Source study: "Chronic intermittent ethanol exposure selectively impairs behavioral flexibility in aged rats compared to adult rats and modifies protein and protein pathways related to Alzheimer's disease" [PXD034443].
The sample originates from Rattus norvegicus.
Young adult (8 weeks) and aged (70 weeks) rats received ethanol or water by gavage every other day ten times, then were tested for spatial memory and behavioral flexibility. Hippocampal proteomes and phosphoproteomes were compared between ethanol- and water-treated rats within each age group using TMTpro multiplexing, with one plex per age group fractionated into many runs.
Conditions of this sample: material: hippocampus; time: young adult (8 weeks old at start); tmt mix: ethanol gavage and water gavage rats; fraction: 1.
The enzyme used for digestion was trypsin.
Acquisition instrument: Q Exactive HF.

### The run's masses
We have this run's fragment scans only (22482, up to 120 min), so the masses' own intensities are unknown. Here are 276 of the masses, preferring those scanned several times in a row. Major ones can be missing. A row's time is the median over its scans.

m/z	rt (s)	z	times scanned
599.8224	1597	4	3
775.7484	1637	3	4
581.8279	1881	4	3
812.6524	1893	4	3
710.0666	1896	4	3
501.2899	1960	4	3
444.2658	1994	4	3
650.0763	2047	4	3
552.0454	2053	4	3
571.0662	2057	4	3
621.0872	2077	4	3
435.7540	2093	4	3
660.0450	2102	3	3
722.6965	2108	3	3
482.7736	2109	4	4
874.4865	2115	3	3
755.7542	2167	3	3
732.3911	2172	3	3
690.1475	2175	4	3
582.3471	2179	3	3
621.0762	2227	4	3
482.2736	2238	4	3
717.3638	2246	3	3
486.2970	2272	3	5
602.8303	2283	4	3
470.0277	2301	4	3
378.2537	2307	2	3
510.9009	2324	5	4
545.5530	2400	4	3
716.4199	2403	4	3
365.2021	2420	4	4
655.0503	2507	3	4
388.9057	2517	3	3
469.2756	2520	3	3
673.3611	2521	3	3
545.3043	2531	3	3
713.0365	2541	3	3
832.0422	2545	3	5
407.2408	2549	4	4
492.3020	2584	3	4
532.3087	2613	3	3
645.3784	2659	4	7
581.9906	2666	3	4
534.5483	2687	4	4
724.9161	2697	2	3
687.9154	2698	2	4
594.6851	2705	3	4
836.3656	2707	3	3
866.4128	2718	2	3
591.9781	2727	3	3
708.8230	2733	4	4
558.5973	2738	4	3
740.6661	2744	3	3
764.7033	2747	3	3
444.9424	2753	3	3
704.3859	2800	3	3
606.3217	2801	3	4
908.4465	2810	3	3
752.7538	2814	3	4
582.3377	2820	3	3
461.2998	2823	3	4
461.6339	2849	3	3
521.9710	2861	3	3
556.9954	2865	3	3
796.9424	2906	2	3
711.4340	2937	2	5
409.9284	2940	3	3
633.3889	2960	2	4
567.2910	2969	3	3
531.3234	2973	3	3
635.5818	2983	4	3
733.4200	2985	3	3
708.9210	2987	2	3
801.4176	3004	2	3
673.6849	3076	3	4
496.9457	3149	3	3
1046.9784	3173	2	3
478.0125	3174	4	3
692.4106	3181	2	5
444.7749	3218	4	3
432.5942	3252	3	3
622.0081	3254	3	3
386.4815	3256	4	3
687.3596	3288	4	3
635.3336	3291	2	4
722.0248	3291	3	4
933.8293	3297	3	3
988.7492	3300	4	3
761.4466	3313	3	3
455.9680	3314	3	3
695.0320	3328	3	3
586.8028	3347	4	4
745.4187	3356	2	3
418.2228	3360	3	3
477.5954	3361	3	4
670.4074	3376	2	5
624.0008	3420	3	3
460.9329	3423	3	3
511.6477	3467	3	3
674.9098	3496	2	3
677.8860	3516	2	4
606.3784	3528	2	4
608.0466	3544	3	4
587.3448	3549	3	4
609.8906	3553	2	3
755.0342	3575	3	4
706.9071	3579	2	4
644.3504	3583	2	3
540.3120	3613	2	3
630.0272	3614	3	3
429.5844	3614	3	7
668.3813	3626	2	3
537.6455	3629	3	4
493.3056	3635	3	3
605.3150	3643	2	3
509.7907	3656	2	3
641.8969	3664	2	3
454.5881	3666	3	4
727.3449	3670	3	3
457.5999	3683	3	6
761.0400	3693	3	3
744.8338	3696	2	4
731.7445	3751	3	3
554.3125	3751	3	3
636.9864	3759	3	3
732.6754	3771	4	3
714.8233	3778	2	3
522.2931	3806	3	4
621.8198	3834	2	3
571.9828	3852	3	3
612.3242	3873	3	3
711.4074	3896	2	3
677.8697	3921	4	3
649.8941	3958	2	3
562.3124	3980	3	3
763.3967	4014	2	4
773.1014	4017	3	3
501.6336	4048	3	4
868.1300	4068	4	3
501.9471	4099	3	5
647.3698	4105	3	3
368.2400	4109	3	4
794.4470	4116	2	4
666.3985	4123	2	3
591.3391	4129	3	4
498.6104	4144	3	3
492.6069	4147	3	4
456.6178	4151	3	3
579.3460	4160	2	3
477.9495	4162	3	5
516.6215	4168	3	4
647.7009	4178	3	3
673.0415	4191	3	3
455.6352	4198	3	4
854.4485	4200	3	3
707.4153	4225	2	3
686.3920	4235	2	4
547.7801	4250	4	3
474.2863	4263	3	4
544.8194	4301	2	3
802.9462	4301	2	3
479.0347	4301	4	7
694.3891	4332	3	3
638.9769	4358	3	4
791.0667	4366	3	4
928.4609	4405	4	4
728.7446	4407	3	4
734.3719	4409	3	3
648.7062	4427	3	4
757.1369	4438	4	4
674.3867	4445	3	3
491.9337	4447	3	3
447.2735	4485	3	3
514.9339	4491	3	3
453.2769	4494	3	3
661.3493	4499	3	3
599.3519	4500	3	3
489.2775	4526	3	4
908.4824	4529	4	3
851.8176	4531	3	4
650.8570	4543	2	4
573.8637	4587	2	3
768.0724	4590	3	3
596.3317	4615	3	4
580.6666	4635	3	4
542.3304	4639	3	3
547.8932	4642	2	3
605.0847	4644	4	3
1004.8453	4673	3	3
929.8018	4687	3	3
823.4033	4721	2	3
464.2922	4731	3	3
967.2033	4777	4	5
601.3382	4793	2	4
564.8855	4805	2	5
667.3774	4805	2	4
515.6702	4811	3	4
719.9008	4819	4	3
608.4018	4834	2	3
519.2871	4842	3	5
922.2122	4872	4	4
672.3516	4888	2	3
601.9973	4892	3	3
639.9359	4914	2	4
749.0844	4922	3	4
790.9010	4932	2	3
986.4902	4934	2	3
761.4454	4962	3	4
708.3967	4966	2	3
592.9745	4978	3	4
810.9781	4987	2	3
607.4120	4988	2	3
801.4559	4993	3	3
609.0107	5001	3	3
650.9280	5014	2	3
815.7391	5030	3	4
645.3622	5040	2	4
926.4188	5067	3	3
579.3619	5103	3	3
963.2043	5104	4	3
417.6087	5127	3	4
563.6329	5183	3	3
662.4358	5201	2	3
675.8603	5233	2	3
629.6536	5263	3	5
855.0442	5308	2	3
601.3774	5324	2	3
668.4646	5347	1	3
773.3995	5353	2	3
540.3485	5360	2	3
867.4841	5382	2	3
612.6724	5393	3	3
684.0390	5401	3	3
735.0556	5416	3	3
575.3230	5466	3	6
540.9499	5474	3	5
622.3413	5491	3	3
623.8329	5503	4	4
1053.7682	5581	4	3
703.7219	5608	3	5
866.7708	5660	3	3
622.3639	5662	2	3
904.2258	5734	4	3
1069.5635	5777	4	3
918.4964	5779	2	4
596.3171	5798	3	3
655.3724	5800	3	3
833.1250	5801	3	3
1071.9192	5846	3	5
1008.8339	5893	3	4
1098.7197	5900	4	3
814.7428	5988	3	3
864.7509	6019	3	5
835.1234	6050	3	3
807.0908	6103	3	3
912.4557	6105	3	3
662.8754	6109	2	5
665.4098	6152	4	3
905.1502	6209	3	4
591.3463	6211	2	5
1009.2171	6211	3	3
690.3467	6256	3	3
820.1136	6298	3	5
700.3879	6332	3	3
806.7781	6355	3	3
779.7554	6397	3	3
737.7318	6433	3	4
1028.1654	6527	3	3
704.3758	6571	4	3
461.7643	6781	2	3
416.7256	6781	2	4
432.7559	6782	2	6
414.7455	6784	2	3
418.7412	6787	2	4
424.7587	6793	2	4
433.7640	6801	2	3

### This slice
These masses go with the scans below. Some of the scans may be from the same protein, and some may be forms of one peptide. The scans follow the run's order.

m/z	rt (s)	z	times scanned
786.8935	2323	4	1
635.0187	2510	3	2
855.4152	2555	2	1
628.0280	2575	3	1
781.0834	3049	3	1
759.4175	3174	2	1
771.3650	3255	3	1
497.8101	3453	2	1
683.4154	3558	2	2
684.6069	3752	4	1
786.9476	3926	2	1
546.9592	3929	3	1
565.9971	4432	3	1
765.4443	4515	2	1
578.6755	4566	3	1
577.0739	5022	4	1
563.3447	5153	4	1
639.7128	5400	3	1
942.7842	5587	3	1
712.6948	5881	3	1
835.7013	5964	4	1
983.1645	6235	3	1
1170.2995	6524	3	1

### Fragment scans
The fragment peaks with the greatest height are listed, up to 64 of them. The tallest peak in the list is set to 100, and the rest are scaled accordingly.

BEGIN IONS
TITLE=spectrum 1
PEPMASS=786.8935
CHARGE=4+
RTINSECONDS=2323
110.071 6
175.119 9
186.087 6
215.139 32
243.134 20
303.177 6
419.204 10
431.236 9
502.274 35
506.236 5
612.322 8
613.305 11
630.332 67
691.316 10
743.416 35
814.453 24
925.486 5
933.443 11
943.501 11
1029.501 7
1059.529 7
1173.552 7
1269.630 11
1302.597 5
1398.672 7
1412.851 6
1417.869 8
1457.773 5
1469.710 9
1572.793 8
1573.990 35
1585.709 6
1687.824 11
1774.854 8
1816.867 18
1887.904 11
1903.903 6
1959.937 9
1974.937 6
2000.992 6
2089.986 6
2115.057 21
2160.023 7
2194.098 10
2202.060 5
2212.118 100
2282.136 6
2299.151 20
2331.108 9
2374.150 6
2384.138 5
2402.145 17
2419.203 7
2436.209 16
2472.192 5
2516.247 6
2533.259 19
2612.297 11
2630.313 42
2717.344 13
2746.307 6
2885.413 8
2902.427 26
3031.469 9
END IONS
Best match: LEGQSPPHSPPK[+304.2071]GPEEDDEAIQAQQR (firm, 99%)
Protein: Evolutionarily conserved signaling intermediate in Toll pathway, mitochondrial (Ecsit, Q5XIC2)
Fragment ions:
- imm. H, 110.071
- y1, 175.119
- internal GQ, 186.087
- a2, 215.139
- b2, 243.134
- y2, 303.177
- internal SPPH, 419.204
- y3, 431.236
- y4, 502.274
- y5-NH3, 613.305
- y5, 630.332
- y6, 743.416
- y7, 814.453
- y8-H2O, 925.486
- b9, 933.443
- y8, 943.501
- y10, 1173.552
- y11, 1302.597
- y14, 1585.709
- y15-NH3, 2000.992
- y16, 2115.057
- y17-H2O, 2194.098
- b18, 2202.060
- y17, 2212.118
- y18-NH3, 2282.136
- y18, 2299.151
- b19, 2331.108
- a20, 2374.150
- b20-H2O, 2384.138
- b20, 2402.145
- y19-NH3, 2419.203
- y19, 2436.209
- y20-NH3, 2516.247
- y20, 2533.259
- y21-H2O, 2612.297
- y21, 2630.313
- y22, 2717.344
- y24-NH3, 2885.413
- y24, 2902.427
- y25, 3031.469

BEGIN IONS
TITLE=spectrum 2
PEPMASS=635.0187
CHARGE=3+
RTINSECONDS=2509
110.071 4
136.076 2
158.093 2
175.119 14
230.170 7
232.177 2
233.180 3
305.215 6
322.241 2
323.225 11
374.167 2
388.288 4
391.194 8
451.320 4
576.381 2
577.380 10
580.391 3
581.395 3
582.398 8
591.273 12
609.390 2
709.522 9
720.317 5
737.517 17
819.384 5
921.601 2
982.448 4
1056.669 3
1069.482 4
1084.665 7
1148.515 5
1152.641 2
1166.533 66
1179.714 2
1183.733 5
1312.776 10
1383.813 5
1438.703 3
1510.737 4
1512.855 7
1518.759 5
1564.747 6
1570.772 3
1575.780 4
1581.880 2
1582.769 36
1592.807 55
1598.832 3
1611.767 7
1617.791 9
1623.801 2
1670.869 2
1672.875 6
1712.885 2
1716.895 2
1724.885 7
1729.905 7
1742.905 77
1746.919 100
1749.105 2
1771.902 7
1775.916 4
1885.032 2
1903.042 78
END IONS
Best match: [+304.2071]-K[+304.2071]PSYVEAESER (firm, 99%)
Protein: Protein cordon-bleu (Cobl, D3ZUI5)
Fragment ions:
- imm. Y, 136.076
- y1-NH3, 158.093
- y1, 175.119
- intact tag, 305.215
- y3-NH3, 374.167
- y3, 391.194
- y5, 591.273
- a1, 709.522
- y6, 720.317
- b1, 737.517
- y7, 819.384
- b3, 921.601
- y8, 982.448
- a4, 1056.669
- y9, 1069.482
- b4, 1084.665
- y10-H2O, 1148.515
- y10, 1166.533
- b5, 1183.733
- b6, 1312.776
- b7, 1383.813
- b8, 1512.855
- b9-H2O, 1581.880
- parent, 1903.042

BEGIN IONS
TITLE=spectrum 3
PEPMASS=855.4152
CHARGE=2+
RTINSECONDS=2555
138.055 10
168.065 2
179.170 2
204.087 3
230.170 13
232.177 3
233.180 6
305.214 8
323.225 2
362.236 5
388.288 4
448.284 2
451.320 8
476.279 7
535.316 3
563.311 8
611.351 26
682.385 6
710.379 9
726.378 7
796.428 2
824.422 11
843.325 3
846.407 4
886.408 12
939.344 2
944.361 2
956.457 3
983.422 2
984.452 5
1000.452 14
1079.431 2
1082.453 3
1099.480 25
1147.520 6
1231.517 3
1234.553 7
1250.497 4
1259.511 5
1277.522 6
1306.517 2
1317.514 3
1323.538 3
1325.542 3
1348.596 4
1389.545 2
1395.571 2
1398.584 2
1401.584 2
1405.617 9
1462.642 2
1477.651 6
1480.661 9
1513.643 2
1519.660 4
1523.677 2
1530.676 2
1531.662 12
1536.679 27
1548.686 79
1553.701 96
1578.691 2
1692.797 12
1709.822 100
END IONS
Best match: [+304.2071]-GNSFNC[+57.0215]DC[+57.0215]K[+304.2071] (firm, 99%)
Protein: Leucine-rich glioma-inactivated protein 1 (Lgi1, Q8K4Y5)
Fragment ions:
- intact tag, 305.214
- b1, 362.236
- a2, 448.284
- y1, 451.320
- b2, 476.279
- a3, 535.316
- b3, 563.311
- y2, 611.351
- a4, 682.385
- b4, 710.379
- y3, 726.378
- a5, 796.428
- b5, 824.422
- parent-H2O++, 846.407
- y4, 886.408
- a6, 956.457
- y5-NH3, 983.422
- b6, 984.452
- y5, 1000.452
- b7-NH3, 1082.453
- b7, 1099.480
- y6, 1147.520
- a8, 1231.517
- y7, 1234.553
- b8, 1259.511
- y8, 1348.596
- parent, 1709.822

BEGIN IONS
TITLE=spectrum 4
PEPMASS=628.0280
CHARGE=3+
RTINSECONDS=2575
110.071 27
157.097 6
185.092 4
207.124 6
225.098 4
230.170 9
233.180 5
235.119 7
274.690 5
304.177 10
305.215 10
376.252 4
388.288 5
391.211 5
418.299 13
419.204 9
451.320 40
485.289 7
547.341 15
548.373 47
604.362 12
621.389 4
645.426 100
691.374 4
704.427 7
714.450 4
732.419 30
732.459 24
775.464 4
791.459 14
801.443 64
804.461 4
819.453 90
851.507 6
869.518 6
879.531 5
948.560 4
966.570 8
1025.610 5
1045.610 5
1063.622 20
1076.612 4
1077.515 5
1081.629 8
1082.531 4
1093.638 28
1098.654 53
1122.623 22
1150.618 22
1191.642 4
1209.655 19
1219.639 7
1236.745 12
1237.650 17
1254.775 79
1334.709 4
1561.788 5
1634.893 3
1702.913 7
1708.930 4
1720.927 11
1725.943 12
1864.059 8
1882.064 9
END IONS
Best match: [+304.2071]-LEGQSPPHSPPK[+304.2071] (firm, 99%)
Protein: Evolutionarily conserved signaling intermediate in Toll pathway, mitochondrial (Ecsit, Q5XIC2)
Fragment ions:
- imm. H, 110.071
- internal SP-CO, 157.097
- internal SP, 185.092
- internal PH-CO, 207.124
- internal HS, 225.098
- internal PH, 235.119
- y2++, 274.690
- intact tag, 305.215
- b1, 418.299
- internal SPPH, 419.204
- y1, 451.320
- b2, 547.341
- y2, 548.373
- b3, 604.362
- y3, 645.426
- a4, 704.427
- y4-H2O, 714.450
- b4, 732.419
- y4, 732.459
- a5, 791.459
- b5-H2O, 801.443
- b5, 819.453
- y5-H2O, 851.507
- y5, 869.518
- y6-H2O, 948.560
- y6, 966.570
- y7-H2O, 1045.610
- y7, 1063.622
- a8, 1122.623
- b8, 1150.618
- a9, 1209.655
- b9-H2O, 1219.639
- b9, 1237.650
- b10, 1334.709
- parent, 1882.064

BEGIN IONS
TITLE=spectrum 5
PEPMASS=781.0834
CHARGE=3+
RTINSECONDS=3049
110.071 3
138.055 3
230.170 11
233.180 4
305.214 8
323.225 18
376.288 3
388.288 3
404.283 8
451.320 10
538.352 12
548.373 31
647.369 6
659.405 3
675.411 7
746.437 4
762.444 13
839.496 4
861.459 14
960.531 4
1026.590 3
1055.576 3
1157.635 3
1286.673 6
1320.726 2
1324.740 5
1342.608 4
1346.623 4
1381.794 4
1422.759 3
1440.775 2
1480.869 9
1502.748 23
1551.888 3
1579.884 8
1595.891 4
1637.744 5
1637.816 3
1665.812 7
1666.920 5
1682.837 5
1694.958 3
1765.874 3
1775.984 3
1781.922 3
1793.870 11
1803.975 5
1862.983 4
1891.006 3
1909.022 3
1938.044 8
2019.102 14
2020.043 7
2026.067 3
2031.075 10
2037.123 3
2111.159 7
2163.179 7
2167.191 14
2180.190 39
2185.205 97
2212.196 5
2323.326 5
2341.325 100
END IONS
Best match: [+304.2071]-K[+304.2071]C[+57.0215]EMETDYQPK[+304.2071] (firm, 99%)
Protein: P2R1A-PPP2R2A-interacting phosphatase regulator 1 (Pabir1, Q6AYT4)
Fragment ions:
- intact tag, 305.214
- y1, 451.320
- y2, 548.373
- y3-NH3, 659.405
- y4, 839.496
- b3, 1026.590
- y6, 1055.576
- b4, 1157.635
- b5, 1286.673
- b7, 1502.748
- a8, 1637.816
- b8, 1665.812
- a9, 1765.874
- b9, 1793.870

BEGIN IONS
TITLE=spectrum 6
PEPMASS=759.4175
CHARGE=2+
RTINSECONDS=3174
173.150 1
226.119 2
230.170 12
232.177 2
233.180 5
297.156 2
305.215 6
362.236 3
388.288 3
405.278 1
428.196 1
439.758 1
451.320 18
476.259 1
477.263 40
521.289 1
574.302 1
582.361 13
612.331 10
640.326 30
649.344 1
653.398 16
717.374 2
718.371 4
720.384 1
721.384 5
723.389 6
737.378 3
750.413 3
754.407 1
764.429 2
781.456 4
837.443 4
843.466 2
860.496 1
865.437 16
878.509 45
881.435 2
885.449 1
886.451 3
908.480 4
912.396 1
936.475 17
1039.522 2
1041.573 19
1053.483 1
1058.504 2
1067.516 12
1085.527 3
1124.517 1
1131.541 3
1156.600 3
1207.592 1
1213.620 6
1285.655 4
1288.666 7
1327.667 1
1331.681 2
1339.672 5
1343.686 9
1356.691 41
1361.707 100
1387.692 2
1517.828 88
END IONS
Best match: [+304.2071]-GDYPQAMK[+304.2071] (firm, 99%)
Protein: Stress-induced-phosphoprotein 1 (Stip1, O35814)
Fragment ions:
- internal PQ, 226.119
- internal PQA, 297.156
- intact tag, 305.215
- b1, 362.236
- internal PQAM, 428.196
- y5++, 439.758
- y1, 451.320
- b2, 477.263
- y6++, 521.289
- y2, 582.361
- a3, 612.331
- b3, 640.326
- y3, 653.398
- b4, 737.378
- parent-H2O++, 750.413
- y4-NH3, 764.429
- y4, 781.456
- a5, 837.443
- b5, 865.437
- y5, 878.509
- a6, 908.480
- b6, 936.475
- a7, 1039.522
- y6, 1041.573
- b7, 1067.516
- y7, 1156.600
- parent, 1517.828

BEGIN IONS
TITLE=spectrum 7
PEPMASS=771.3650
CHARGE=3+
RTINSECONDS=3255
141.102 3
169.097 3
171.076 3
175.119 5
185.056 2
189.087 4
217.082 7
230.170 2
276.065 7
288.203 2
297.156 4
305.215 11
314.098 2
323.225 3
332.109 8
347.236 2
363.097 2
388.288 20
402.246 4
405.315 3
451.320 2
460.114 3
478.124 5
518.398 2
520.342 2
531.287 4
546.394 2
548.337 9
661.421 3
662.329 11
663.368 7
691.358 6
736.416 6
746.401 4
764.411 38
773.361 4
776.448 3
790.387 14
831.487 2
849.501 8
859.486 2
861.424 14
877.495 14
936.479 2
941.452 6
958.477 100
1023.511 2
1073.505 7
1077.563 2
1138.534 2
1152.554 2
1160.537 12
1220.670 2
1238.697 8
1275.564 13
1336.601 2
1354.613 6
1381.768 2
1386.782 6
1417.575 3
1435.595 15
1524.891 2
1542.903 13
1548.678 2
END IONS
Best match: TDDK[+304.2071]IC[+57.0215]DSDPAQMENIR (firm, 99%)
Protein: Adhesion G protein-coupled receptor L3 (Adgrl3, Q9Z173)
Fragment ions:
- internal PA-CO, 141.102
- internal PA, 169.097
- y1, 175.119
- a2, 189.087
- b2, 217.082
- internal C[+57.0215]D, 276.065
- y2, 288.203
- internal PAQ, 297.156
- intact tag, 305.215
- b3-H2O, 314.098
- b3, 332.109
- internal C[+57.0215]DS, 363.097
- y3, 402.246
- internal C[+57.0215]DSD, 478.124
- internal K[+304.2071]I-CO, 518.398
- internal DK[+304.2071]-CO, 520.342
- y4, 531.287
- internal K[+304.2071]I, 546.394
- internal DK[+304.2071], 548.337
- internal DK[+304.2071]I, 661.421
- y5, 662.329
- internal DDK[+304.2071], 663.368
- a4, 736.416
- b4-H2O, 746.401
- b4, 764.411
- y6-NH3, 773.361
- internal DDK[+304.2071]I, 776.448
- y6, 790.387
- a5, 849.501
- b5-H2O, 859.486
- y7, 861.424
- b5, 877.495
- y8-NH3, 941.452
- y8, 958.477
- y9, 1073.505
- b7, 1152.554
- y10, 1160.537
- y11, 1275.564
- b9-H2O, 1336.601
- b9, 1354.613
- y12-H2O, 1417.575
- y12, 1435.595
- y13, 1548.678

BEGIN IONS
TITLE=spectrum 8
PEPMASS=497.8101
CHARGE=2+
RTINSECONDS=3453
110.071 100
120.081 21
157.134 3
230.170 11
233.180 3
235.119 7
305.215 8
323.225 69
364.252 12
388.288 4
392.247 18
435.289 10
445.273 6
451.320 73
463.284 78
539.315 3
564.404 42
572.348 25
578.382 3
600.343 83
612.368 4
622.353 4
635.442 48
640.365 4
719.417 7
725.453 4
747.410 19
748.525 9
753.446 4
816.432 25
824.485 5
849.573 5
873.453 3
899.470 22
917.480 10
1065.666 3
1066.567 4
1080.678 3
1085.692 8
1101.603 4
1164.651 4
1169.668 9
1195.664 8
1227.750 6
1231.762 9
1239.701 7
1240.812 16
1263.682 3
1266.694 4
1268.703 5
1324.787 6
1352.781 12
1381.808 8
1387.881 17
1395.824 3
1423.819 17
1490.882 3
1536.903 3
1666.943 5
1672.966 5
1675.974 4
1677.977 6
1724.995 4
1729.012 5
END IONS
Best match: no peptide assigned

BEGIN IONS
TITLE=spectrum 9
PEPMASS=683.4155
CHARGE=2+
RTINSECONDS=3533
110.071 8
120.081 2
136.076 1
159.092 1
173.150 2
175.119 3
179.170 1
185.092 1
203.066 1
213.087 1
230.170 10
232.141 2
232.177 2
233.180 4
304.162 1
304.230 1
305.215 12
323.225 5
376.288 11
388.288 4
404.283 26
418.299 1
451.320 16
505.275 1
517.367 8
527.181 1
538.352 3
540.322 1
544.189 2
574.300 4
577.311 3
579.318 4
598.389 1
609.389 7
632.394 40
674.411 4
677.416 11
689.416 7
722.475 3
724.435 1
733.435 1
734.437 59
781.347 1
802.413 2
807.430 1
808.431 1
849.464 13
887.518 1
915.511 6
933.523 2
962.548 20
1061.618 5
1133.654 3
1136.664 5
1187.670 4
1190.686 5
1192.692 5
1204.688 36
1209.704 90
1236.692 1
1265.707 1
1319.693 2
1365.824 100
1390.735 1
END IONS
Best match: [+304.2071]-VLDGPEK[+304.2071] (firm, 98%)
Protein: Nuclear pore membrane glycoprotein 210 (Nup210, P11654)
Fragment ions:
- intact tag, 305.215
- a1, 376.288
- b1, 404.283
- y1, 451.320
- b2, 517.367
- b3, 632.394
- parent-H2O++, 674.411
- y3, 677.416
- b4, 689.416
- y4, 734.437
- y5, 849.464
- a6, 887.518
- b6, 915.511
- y6, 962.548
- parent, 1365.824

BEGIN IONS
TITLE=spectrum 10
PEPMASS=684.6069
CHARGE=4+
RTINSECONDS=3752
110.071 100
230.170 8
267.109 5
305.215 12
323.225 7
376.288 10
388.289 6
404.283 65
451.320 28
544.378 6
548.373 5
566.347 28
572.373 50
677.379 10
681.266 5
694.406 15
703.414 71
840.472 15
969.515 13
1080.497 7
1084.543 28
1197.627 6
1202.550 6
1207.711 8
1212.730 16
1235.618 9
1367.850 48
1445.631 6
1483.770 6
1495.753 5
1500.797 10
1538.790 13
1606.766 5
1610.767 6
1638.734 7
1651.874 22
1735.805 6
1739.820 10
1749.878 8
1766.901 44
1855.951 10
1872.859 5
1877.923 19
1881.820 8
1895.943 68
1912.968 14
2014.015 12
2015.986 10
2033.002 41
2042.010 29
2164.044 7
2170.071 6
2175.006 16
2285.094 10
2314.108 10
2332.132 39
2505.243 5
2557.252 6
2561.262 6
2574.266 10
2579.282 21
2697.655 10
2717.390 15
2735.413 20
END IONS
Best match: [+304.2071]-VPAMHEDLFRPSGNGEQDK[+304.2071] (firm, 99%)
Protein: Evolutionarily conserved signaling intermediate in Toll pathway, mitochondrial (Ecsit, Q5XIC2)
Fragment ions:
- imm. H, 110.071
- internal HE, 267.109
- intact tag, 305.215
- a1, 376.288
- b1, 404.283
- y1, 451.320
- a3, 544.378
- y2, 566.347
- b3, 572.373
- y3-NH3, 677.379
- internal PAMHED, 681.266
- y3, 694.406
- b4, 703.414
- b5, 840.472
- b6, 969.515
- b7, 1084.543
- b8, 1197.627
- y9, 1235.618
- b10-NH3, 1483.770
- b10, 1500.797
- y11, 1538.790
- y12, 1651.874
- y13-NH3, 1749.878
- y13, 1766.901
- b14, 1855.951
- y14-H2O, 1877.923
- y14, 1895.943
- b15, 1912.968
- a16, 2014.015
- y15-NH3, 2015.986
- y15, 2033.002
- b16, 2042.010
- y16, 2164.044
- b17, 2170.071
- b18, 2285.094
- y18-H2O, 2314.108
- y18, 2332.132
- parent, 2735.413

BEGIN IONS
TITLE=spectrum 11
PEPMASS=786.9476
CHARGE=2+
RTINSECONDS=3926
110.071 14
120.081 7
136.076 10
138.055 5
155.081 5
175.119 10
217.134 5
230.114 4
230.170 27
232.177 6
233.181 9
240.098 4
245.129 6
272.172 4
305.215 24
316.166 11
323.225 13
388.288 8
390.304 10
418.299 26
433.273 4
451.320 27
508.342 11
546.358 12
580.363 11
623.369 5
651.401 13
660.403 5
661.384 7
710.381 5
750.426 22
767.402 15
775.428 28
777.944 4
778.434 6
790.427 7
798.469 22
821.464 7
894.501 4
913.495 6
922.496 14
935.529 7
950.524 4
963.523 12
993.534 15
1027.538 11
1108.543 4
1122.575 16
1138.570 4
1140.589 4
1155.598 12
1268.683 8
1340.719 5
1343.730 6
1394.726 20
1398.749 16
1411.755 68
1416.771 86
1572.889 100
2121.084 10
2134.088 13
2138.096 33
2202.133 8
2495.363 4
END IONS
Best match: [+304.2071]-LQNDFAEK[+304.2071] (firm, 99%)
Protein: Homeobox protein cut-like 1 (Cux1, P53565)
Fragment ions:
- imm. F, 120.081
- intact tag, 305.215
- a1, 390.304
- b1, 418.299
- y1, 451.320
- b2, 546.358
- y2, 580.363
- y3, 651.401
- b3, 660.403
- b4, 775.428
- parent-H2O++, 777.944
- parent-NH3++, 778.434
- y4, 798.469
- a5, 894.501
- y5, 913.495
- b5, 922.496
- b6, 993.534
- y6, 1027.538
- b7, 1122.575
- y7-NH3, 1138.570
- y7, 1155.598
- parent, 1572.889

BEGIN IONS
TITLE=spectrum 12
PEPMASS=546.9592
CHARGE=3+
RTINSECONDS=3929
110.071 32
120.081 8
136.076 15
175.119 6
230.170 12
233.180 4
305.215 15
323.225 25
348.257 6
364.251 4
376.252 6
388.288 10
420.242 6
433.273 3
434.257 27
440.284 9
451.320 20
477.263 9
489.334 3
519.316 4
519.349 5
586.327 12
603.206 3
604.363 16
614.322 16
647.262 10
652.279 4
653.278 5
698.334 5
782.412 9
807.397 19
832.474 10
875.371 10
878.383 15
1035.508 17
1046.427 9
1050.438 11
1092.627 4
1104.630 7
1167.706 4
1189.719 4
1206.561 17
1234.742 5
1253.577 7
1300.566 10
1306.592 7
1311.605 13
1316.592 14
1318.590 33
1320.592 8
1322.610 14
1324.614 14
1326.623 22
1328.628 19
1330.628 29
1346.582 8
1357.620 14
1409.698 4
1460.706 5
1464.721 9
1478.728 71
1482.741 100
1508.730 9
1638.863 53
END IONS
Best match: none found

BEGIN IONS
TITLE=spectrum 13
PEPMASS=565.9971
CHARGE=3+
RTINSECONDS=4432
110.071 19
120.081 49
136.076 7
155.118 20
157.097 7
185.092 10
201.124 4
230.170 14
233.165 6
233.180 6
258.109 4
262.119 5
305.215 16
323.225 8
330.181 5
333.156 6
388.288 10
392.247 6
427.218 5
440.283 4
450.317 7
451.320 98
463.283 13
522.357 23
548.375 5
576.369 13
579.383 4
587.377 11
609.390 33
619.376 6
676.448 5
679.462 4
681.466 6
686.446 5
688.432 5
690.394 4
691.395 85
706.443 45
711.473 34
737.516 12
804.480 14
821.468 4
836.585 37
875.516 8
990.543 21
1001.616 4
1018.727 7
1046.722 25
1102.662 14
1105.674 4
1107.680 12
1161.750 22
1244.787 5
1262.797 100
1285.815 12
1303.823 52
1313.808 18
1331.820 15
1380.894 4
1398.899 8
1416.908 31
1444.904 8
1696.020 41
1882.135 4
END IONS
Best match: [+304.2071]-SALDLADPSAK[+304.2071] (firm, 99%)
Protein: Poly [ADP-ribose] polymerase (Tnks, A0ABK0LGN7)
Fragment ions:
- intact tag, 305.215
- b1, 392.247
- y1, 451.320
- b2, 463.283
- y2, 522.357
- a3, 548.375
- b3, 576.369
- y3, 609.390
- y4-H2O, 688.432
- b4, 691.395
- y4, 706.443
- b5, 804.480
- y5, 821.468
- b6, 875.516
- b7, 990.543

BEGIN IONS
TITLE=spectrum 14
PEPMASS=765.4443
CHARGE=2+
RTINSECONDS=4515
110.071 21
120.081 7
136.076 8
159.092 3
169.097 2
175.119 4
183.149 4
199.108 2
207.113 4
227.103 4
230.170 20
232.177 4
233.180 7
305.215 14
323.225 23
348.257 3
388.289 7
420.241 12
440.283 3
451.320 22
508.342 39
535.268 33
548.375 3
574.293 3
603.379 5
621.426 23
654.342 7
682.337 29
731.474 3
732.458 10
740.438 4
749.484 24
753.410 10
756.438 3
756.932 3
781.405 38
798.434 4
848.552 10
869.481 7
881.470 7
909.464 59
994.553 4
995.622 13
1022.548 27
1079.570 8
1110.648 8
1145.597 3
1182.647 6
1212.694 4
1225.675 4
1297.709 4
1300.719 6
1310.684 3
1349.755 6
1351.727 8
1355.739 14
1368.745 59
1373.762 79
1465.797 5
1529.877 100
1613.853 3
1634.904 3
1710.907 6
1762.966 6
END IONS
Best match: [+304.2071]-DDFVQIGK[+304.2071] (firm, 99%)
Protein: Nuclear pore membrane glycoprotein 210 (Nup210, P11654)
Fragment ions:
- imm. F, 120.081
- intact tag, 305.215
- b1, 420.241
- y1, 451.320
- y2, 508.342
- b2, 535.268
- y3, 621.426
- a3, 654.342
- b3, 682.337
- y4-H2O, 731.474
- y4-NH3, 732.458
- y4, 749.484
- a4, 753.410
- parent-H2O++, 756.438
- parent-NH3++, 756.932
- b4, 781.405
- y5, 848.552
- a5, 881.470
- b5, 909.464
- a6, 994.553
- y6, 995.622
- b6, 1022.548
- b7, 1079.570
- y7, 1110.648
- parent, 1529.877

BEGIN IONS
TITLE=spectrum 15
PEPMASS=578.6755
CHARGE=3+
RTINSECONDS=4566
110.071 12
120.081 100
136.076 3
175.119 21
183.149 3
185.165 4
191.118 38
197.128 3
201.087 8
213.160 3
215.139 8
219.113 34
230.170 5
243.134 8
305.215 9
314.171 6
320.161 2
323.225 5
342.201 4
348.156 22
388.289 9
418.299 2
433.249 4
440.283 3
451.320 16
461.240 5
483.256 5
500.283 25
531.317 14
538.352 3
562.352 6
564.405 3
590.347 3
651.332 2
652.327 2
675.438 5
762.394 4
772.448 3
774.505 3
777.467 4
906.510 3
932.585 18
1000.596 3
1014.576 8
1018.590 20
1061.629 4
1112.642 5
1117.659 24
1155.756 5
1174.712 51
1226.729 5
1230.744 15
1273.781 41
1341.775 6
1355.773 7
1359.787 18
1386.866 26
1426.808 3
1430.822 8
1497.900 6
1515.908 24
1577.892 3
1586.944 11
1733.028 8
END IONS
Best match: FAELVLEK[+304.2071]PLDR (firm, 99%)
Protein: Protocadherin 10 (Pcdh10, D3ZRX7)
Fragment ions:
- imm. F, 120.081
- y1, 175.119
- internal LV-CO, 185.165
- a2, 191.118
- internal AE, 201.087
- internal LV, 213.160
- internal EL-CO, 215.139
- b2, 219.113
- internal EL, 243.134
- intact tag, 305.215
- internal AEL, 314.171
- a3, 320.161
- internal ELV, 342.201
- b3, 348.156
- b4, 461.240
- y4-NH3, 483.256
- y4, 500.283
- y6++, 531.317
- internal EK[+304.2071], 562.352
- internal LEK[+304.2071], 675.438
- internal VLEK[+304.2071], 774.505
- y5, 932.585
- y6, 1061.629
- y7, 1174.712
- y8, 1273.781
- y9, 1386.866
- y10-H2O, 1497.900
- y10, 1515.908
- y11, 1586.944

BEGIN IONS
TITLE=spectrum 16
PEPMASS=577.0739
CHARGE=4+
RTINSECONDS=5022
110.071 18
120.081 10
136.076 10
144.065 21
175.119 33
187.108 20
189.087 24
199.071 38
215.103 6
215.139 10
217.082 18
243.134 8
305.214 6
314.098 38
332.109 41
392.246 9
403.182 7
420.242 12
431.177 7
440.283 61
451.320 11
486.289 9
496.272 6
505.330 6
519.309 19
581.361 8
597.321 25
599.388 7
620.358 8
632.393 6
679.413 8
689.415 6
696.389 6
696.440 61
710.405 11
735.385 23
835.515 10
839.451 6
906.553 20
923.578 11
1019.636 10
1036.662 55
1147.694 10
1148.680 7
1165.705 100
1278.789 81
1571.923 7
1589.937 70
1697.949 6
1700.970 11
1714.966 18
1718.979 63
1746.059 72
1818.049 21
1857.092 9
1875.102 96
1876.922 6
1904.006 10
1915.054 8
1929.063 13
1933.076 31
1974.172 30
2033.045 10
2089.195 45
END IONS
Best match: [+304.2071]-DTDVEYLEIARPPLTLR (firm, 98%)
Protein: Leucine-rich glioma-inactivated protein 1 (Lgi1, Q8K4Y5)
Fragment ions:
- imm. Y, 136.076
- y1, 175.119
- intact tag, 305.214
- a1, 392.246
- b1, 420.242
- y5, 599.388
- y6-NH3, 679.413
- y6, 696.440
- b4, 735.385
- y7-NH3, 835.515
- y8-NH3, 906.553
- y8, 923.578
- y9-NH3, 1019.636
- y9, 1036.662
- y10-H2O, 1147.694
- y10-NH3, 1148.680
- y10, 1165.705
- y11, 1278.789

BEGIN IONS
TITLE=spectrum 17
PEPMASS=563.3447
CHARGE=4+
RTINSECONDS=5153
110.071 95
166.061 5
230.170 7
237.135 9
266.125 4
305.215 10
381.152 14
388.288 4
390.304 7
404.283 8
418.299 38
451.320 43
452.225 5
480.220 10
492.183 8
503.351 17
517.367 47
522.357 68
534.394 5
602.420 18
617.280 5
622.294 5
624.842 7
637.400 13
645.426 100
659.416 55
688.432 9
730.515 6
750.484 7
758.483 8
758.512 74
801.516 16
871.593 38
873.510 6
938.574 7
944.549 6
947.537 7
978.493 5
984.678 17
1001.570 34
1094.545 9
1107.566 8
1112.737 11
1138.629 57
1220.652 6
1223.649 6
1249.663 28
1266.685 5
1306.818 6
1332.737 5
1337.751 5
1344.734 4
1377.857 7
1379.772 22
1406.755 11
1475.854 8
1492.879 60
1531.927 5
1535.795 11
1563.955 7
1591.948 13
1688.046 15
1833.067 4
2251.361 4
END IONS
Best match: [+304.2071]-IVQLLLQHGADVHAK[+304.2071] (firm, 99%)
Protein: Poly [ADP-ribose] polymerase (Tnks, A0ABK0LGN7)
Fragment ions:
- imm. H, 110.071
- internal VH, 237.135
- internal QH, 266.125
- intact tag, 305.215
- internal HGAD, 381.152
- a1, 390.304
- b1, 418.299
- y1, 451.320
- b2, 517.367
- y2, 522.357
- y9-H2O++, 624.842
- b3, 645.426
- y3, 659.416
- a4, 730.515
- y4, 758.483
- b4, 758.512
- b5, 871.593
- y5, 873.510
- y6, 944.549
- b6, 984.678
- y7, 1001.570
- b7, 1112.737
- y8, 1138.629
- y9-NH3, 1249.663
- y9, 1266.685
- b9, 1306.818
- b10, 1377.857
- y10, 1379.772
- b11-NH3, 1475.854
- b11, 1492.879
- a12, 1563.955
- b12, 1591.948
- y14, 1833.067
Further peaks fit a co-eluting peptide: [+304.2071]-IQAALHLWK[+304.2071] [z=3] - y2 637.400, b4 688.432, y3 750.484, b5 801.516, b6 938.574

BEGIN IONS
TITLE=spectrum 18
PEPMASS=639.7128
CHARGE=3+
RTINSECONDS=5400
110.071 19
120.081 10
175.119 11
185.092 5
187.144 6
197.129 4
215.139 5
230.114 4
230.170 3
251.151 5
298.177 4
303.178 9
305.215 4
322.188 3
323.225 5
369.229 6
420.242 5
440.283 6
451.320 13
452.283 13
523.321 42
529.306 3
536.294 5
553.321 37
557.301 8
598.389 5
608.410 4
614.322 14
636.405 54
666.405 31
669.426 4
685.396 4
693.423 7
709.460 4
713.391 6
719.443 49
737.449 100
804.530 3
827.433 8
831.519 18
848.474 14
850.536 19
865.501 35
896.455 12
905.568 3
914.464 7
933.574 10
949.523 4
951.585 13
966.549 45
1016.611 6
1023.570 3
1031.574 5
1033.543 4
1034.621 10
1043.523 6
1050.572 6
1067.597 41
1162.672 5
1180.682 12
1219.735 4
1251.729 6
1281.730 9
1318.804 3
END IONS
Best match: [+304.2071]-FALTLTTQALHIQR (firm, 99%)
Protein: sphingosine kinase (Sphk2, A6JB73)
Fragment ions:
- imm. H, 110.071
- imm. F, 120.081
- y1, 175.119
- internal LT-CO, 187.144
- internal LT-H2O, 197.129
- internal LT, 215.139
- internal TQ, 230.114
- internal LH, 251.151
- y2, 303.178
- intact tag, 305.215
- internal ALH, 322.188
- y6++, 369.229
- b1, 452.283
- b2, 523.321
- y4-NH3, 536.294
- y4, 553.321
- a3, 608.410
- b3, 636.405
- y5, 666.405
- a4, 709.460
- b4-H2O, 719.443
- b4, 737.449
- y7-NH3, 848.474
- b5, 850.536
- y7, 865.501
- b6-H2O, 933.574
- y8-NH3, 949.523
- b6, 951.585
- y8, 966.549
- b7-H2O, 1034.621
- y9-NH3, 1050.572
- y9, 1067.597
- b8-H2O, 1162.672
- b8, 1180.682
- b9, 1251.729
- y11, 1281.730

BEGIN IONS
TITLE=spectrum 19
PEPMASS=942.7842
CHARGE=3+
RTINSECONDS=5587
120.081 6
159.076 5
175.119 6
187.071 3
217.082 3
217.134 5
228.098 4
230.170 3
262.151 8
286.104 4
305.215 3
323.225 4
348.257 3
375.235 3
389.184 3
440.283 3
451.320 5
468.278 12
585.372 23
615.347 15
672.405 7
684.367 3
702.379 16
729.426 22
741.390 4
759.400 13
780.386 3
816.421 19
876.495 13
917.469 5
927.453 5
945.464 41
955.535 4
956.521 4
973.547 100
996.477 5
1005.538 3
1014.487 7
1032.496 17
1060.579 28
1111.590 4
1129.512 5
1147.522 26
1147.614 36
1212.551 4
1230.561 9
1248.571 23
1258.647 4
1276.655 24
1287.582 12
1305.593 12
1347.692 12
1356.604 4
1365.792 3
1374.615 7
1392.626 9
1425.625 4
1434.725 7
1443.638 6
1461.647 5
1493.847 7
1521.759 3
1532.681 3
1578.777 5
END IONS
Best match: [+304.2071]-YFSGGESDTGSSAESSPFGSPLLSR (firm, 99%)
Protein: C2 calcium-dependent domain containing 4C (C2cd4c, A0ABK0LDH7)
Fragment ions:
- imm. F, 120.081
- internal TG, 159.076
- y1, 175.119
- internal GE, 187.071
- internal ES, 217.082
- y2, 262.151
- intact tag, 305.215
- y3, 375.235
- internal SPFG, 389.184
- a1, 440.283
- b1, 468.278
- y5, 585.372
- b2, 615.347
- y6, 672.405
- b3-H2O, 684.367
- b3, 702.379
- y7, 729.426
- b4-H2O, 741.390
- b4, 759.400
- b5, 816.421
- y8, 876.495
- a6, 917.469
- b6-H2O, 927.453
- b6, 945.464
- y9-H2O, 955.535
- y9-NH3, 956.521
- y9, 973.547
- b7-H2O, 1014.487
- b7, 1032.496
- y10, 1060.579
- b8-H2O, 1129.512
- b8, 1147.522
- y11, 1147.614
- b9-H2O, 1230.561
- b9, 1248.571
- y12-H2O, 1258.647
- y12, 1276.655
- b10-H2O, 1287.582
- b10, 1305.593
- y13, 1347.692
- b11-H2O, 1374.615
- b11, 1392.626
- y14, 1434.725
- b12-H2O, 1461.647
- y15, 1521.759
- b13-H2O, 1532.681
- y16, 1578.777

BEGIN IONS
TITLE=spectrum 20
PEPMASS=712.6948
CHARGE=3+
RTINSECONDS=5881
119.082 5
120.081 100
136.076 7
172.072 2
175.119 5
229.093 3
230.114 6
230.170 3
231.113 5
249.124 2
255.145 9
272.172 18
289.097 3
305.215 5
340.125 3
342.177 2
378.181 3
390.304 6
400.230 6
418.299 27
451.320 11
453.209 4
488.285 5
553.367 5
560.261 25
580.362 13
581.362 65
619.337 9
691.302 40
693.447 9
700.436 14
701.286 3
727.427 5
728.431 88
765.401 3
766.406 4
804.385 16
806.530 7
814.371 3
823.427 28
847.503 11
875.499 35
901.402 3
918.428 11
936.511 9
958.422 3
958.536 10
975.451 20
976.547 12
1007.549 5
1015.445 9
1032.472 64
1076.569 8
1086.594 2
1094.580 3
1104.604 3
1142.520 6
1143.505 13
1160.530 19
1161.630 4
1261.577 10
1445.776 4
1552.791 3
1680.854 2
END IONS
Best match: [+304.2071]-LYFFTQGGNLMC[+57.0215]QPR (firm, 99%)
Protein: DCC-interacting protein 13-beta (Appl2, B4F779)
Fragment ions:
- imm. F, 120.081
- imm. Y, 136.076
- internal GN, 172.072
- y1, 175.119
- internal GGN, 229.093
- internal TQ, 230.114
- internal FT-H2O, 231.113
- internal FT, 249.124
- y2-NH3, 255.145
- y2, 272.172
- internal C[+57.0215]Q, 289.097
- intact tag, 305.215
- internal GGNL, 342.177
- a1, 390.304
- y3, 400.230
- b1, 418.299
- a2, 553.367
- y4, 560.261
- b2, 581.362
- y5, 691.302
- a3, 700.436
- b3, 728.431
- y6, 804.385
- a4, 847.503
- b4, 875.499
- y7-NH3, 901.402
- y7, 918.428
- y8-NH3, 958.422
- b5-H2O, 958.536
- y8, 975.451
- b5, 976.547
- y9-NH3, 1015.445
- y9, 1032.472
- b6-H2O, 1086.594
- b6, 1104.604
- y10-NH3, 1143.505
- y10, 1160.530
- b7, 1161.630
- y11, 1261.577
- b10, 1445.776

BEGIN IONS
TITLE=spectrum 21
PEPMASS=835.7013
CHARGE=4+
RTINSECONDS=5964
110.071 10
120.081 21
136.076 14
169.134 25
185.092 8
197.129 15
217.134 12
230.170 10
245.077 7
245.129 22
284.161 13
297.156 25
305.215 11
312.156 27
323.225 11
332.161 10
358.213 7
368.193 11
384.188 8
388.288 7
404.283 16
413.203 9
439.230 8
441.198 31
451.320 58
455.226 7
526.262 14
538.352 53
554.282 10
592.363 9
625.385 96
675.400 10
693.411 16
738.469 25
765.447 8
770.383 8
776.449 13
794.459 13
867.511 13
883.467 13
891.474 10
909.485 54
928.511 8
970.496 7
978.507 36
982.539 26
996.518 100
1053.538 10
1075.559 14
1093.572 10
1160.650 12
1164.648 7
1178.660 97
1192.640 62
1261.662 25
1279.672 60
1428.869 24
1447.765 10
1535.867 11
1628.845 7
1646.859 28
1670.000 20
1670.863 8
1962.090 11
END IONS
Best match: [+304.2071]-VSTTTDSPVSPAQAASPFIPVDELSSK[+304.2071] (firm, 99%)
Protein: P2R1A-PPP2R2A-interacting phosphatase regulator 1 (Pabir1, Q6AYT4)
Fragment ions:
- imm. F, 120.081
- internal PV-CO, 169.134
- internal SP, 185.092
- internal PV, 197.129
- internal PF-CO, 217.134
- internal DE, 245.077
- internal PF, 245.129
- internal SPV, 284.161
- internal PAQ, 297.156
- intact tag, 305.215
- internal PVD, 312.156
- internal SPF, 332.161
- internal PFI, 358.213
- internal PAQA, 368.193
- internal SPAQ, 384.188
- b1, 404.283
- internal PAQAA, 439.230
- internal PVDE, 441.198
- y1, 451.320
- internal PAQAAS, 526.262
- y2, 538.352
- internal PVDEL, 554.282
- b3, 592.363
- y3, 625.385
- b4-H2O, 675.400
- b4, 693.411
- y4, 738.469
- b5-H2O, 776.449
- b5, 794.459
- y5, 867.511
- b6-H2O, 891.474
- b6, 909.485
- b7-H2O, 978.507
- y6, 982.539
- b7, 996.518
- b8-H2O, 1075.559
- b8, 1093.572
- y8-H2O, 1160.650
- a9, 1164.648
- y8, 1178.660
- b9, 1192.640
- b10-H2O, 1261.662
- b10, 1279.672
- b12, 1447.765
- y11, 1535.867
- b14-H2O, 1628.845
- b14, 1646.859

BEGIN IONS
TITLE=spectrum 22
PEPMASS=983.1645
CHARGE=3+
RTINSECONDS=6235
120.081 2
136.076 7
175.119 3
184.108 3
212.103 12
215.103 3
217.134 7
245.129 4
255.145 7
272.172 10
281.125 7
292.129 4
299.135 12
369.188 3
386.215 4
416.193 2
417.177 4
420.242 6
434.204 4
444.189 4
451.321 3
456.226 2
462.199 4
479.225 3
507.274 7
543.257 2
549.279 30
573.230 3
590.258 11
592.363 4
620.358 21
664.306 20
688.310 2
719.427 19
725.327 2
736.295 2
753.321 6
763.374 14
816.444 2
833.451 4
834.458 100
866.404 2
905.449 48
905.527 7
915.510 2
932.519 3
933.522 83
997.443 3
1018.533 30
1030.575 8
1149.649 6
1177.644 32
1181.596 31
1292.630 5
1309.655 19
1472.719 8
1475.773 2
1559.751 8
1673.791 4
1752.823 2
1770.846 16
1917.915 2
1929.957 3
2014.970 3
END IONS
Best match: [+304.2071]-DSLVDVPFPNSYQYIAAVDYNPR (firm, 99%)
Protein: Adhesion G protein-coupled receptor L3 (Adgrl3, Q9Z173)
Fragment ions:
- imm. F, 120.081
- imm. Y, 136.076
- y1, 175.119
- internal PN-CO, 184.108
- internal PN, 212.103
- internal VD, 215.103
- internal PF-CO, 217.134
- internal PF, 245.129
- y2-NH3, 255.145
- y2, 272.172
- internal PNS-H2O, 281.125
- internal YQ, 292.129
- internal PNS, 299.135
- y3-NH3, 369.188
- y3, 386.215
- b1, 420.242
- internal PFPN, 456.226
- internal PNSY, 462.199
- b2, 507.274
- internal PFPNS, 543.257
- y4, 549.279
- internal PNSYQ, 590.258
- a3, 592.363
- b3, 620.358
- y5, 664.306
- b4, 719.427
- internal PNSYQY, 753.321
- y6, 763.374
- b5-H2O, 816.444
- b5, 834.458
- y8, 905.449
- a6, 905.527
- b6-H2O, 915.510
- b6, 933.522
- y9, 1018.533
- b7, 1030.575
- a8, 1149.649
- b8, 1177.644
- y10, 1181.596
- y11-NH3, 1292.630
- y11, 1309.655
- y12, 1472.719
- b11, 1475.773
- y13, 1559.751
- y14, 1673.791
- y15-H2O, 1752.823
- y15, 1770.846
- y16, 1917.915
- b14, 1929.957
- y17, 2014.970

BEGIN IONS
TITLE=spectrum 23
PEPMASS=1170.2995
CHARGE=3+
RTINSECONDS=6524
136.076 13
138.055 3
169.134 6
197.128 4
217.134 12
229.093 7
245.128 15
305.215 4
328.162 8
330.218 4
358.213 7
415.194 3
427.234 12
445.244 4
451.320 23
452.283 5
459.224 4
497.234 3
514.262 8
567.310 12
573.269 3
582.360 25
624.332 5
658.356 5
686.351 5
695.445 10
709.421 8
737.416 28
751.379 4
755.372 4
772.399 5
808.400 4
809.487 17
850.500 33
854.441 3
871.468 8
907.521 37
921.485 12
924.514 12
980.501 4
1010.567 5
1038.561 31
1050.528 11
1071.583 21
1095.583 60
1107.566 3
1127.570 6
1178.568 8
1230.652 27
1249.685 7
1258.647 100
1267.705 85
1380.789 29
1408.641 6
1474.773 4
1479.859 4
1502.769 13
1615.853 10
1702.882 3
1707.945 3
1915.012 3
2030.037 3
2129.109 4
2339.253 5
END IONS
Best match: [+304.2071]-FDGILGMGYPFISVNNVLPVFDNLMK[+304.2071] (firm, 99%)
Protein: a variant or close relative of Cathepsin D (Ctsd, P24268)
Fragment ions:
- imm. Y, 136.076
- internal PV-CO, 169.134
- internal PV, 197.128
- internal PF-CO, 217.134
- internal NN, 229.093
- internal PF, 245.128
- intact tag, 305.215
- internal VNN, 328.162
- internal PFI, 358.213
- internal SVNN, 415.194
- internal VNNV, 427.234
- internal PFIS, 445.244
- y1, 451.320
- b1, 452.283
- internal PVFD, 459.224
- b2, 567.310
- internal PVFDN, 573.269
- y2, 582.360
- b3, 624.332
- internal PFISVN, 658.356
- internal PVFDNL, 686.351
- y3, 695.445
- a4, 709.421
- b4, 737.416
- y4, 809.487
- b5, 850.500
- b6, 907.521
- y5, 924.514
- a7, 1010.567
- b7, 1038.561
- y6, 1071.583
- b8, 1095.583
- a9, 1230.652
- y8-H2O, 1249.685
- b9, 1258.647
- y8, 1267.705
- y9, 1380.789
- a11, 1474.773
- y10, 1479.859
- b11, 1502.769
- b12, 1615.853
- b13, 1702.882
- y12, 1707.945
- b16, 2030.037
- b17, 2129.109
- b19, 2339.253

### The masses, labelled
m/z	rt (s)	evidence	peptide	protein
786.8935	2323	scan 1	LEGQSPPHSPPK[+304.2071]GPEEDDEAIQAQQR	Ecsit
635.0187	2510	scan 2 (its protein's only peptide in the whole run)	[+304.2071]-K[+304.2071]PSYVEAESER	Cobl (rests on one peptide)
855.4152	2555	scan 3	[+304.2071]-GNSFNC[+57.0215]DC[+57.0215]K[+304.2071]	Lgi1
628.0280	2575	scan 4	[+304.2071]-LEGQSPPHSPPK[+304.2071]	Ecsit
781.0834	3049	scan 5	[+304.2071]-K[+304.2071]C[+57.0215]EMETDYQPK[+304.2071]	Pabir1
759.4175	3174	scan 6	[+304.2071]-GDYPQAMK[+304.2071]	Stip1
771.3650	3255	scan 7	TDDK[+304.2071]IC[+57.0215]DSDPAQMENIR	Adgrl3
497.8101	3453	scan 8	unknown	-
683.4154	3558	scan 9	[+304.2071]-VLDGPEK[+304.2071]	Nup210
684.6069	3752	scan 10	[+304.2071]-VPAMHEDLFRPSGNGEQDK[+304.2071]	Ecsit
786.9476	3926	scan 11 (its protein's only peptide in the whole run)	[+304.2071]-LQNDFAEK[+304.2071]	Cux1 (rests on one peptide)
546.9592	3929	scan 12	unknown	-
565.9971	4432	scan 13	[+304.2071]-SALDLADPSAK[+304.2071]	Tnks
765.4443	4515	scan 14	[+304.2071]-DDFVQIGK[+304.2071]	Nup210
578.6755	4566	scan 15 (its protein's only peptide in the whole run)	FAELVLEK[+304.2071]PLDR	Pcdh10 (rests on one peptide)
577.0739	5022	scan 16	[+304.2071]-DTDVEYLEIARPPLTLR	Lgi1
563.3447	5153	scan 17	[+304.2071]-IVQLLLQHGADVHAK[+304.2071]	Tnks
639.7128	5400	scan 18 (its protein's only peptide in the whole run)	[+304.2071]-FALTLTTQALHIQR	Sphk2 (rests on one peptide)
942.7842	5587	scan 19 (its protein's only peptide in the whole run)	[+304.2071]-YFSGGESDTGSSAESSPFGSPLLSR	C2cd4c (rests on one peptide)
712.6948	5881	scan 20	[+304.2071]-LYFFTQGGNLMC[+57.0215]QPR	Appl2
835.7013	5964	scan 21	[+304.2071]-VSTTTDSPVSPAQAASPFIPVDELSSK[+304.2071]	Pabir1
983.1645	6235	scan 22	[+304.2071]-DSLVDVPFPNSYQYIAAVDYNPR	Adgrl3
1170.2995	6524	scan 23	[+304.2071]-FDGILGMGYPFISVNNVLPVFDNLMK[+304.2071]	a variant or close relative of Ctsd

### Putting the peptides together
- Scans 1, 4 and 10: 3 peptides of Evolutionarily conserved signaling intermediate in Toll pathway, mitochondrial (Ecsit, Q5XIC2). These scans cover residues 67-85 and 405-430 of its 434 residues.
- Scans 3 and 16: 2 peptides of Leucine-rich glioma-inactivated protein 1 (Lgi1, Q8K4Y5). These scans cover residues 172-180 and 379-395 of its 557 residues.
- Scans 5 and 21: 2 peptides of P2R1A-PPP2R2A-interacting phosphatase regulator 1 (Pabir1, Q6AYT4). These scans cover residues 204-214 and 260-286 of its 286 residues.
- Scans 7 and 22: 2 peptides of Adhesion G protein-coupled receptor L3 (Adgrl3, Q9Z173). These scans cover residues 129-145 and 418-440 of its 1550 residues.
- Scans 9 and 14: 2 peptides of Nuclear pore membrane glycoprotein 210 (Nup210, P11654). These scans cover residues 1322-1328 and 1430-1437 of its 1886 residues.
- Scans 13 and 17: 2 peptides of Poly [ADP-ribose] polymerase (Tnks, A0ABK0LGN7). These scans cover residues 307-317 and 374-388 of its 1363 residues.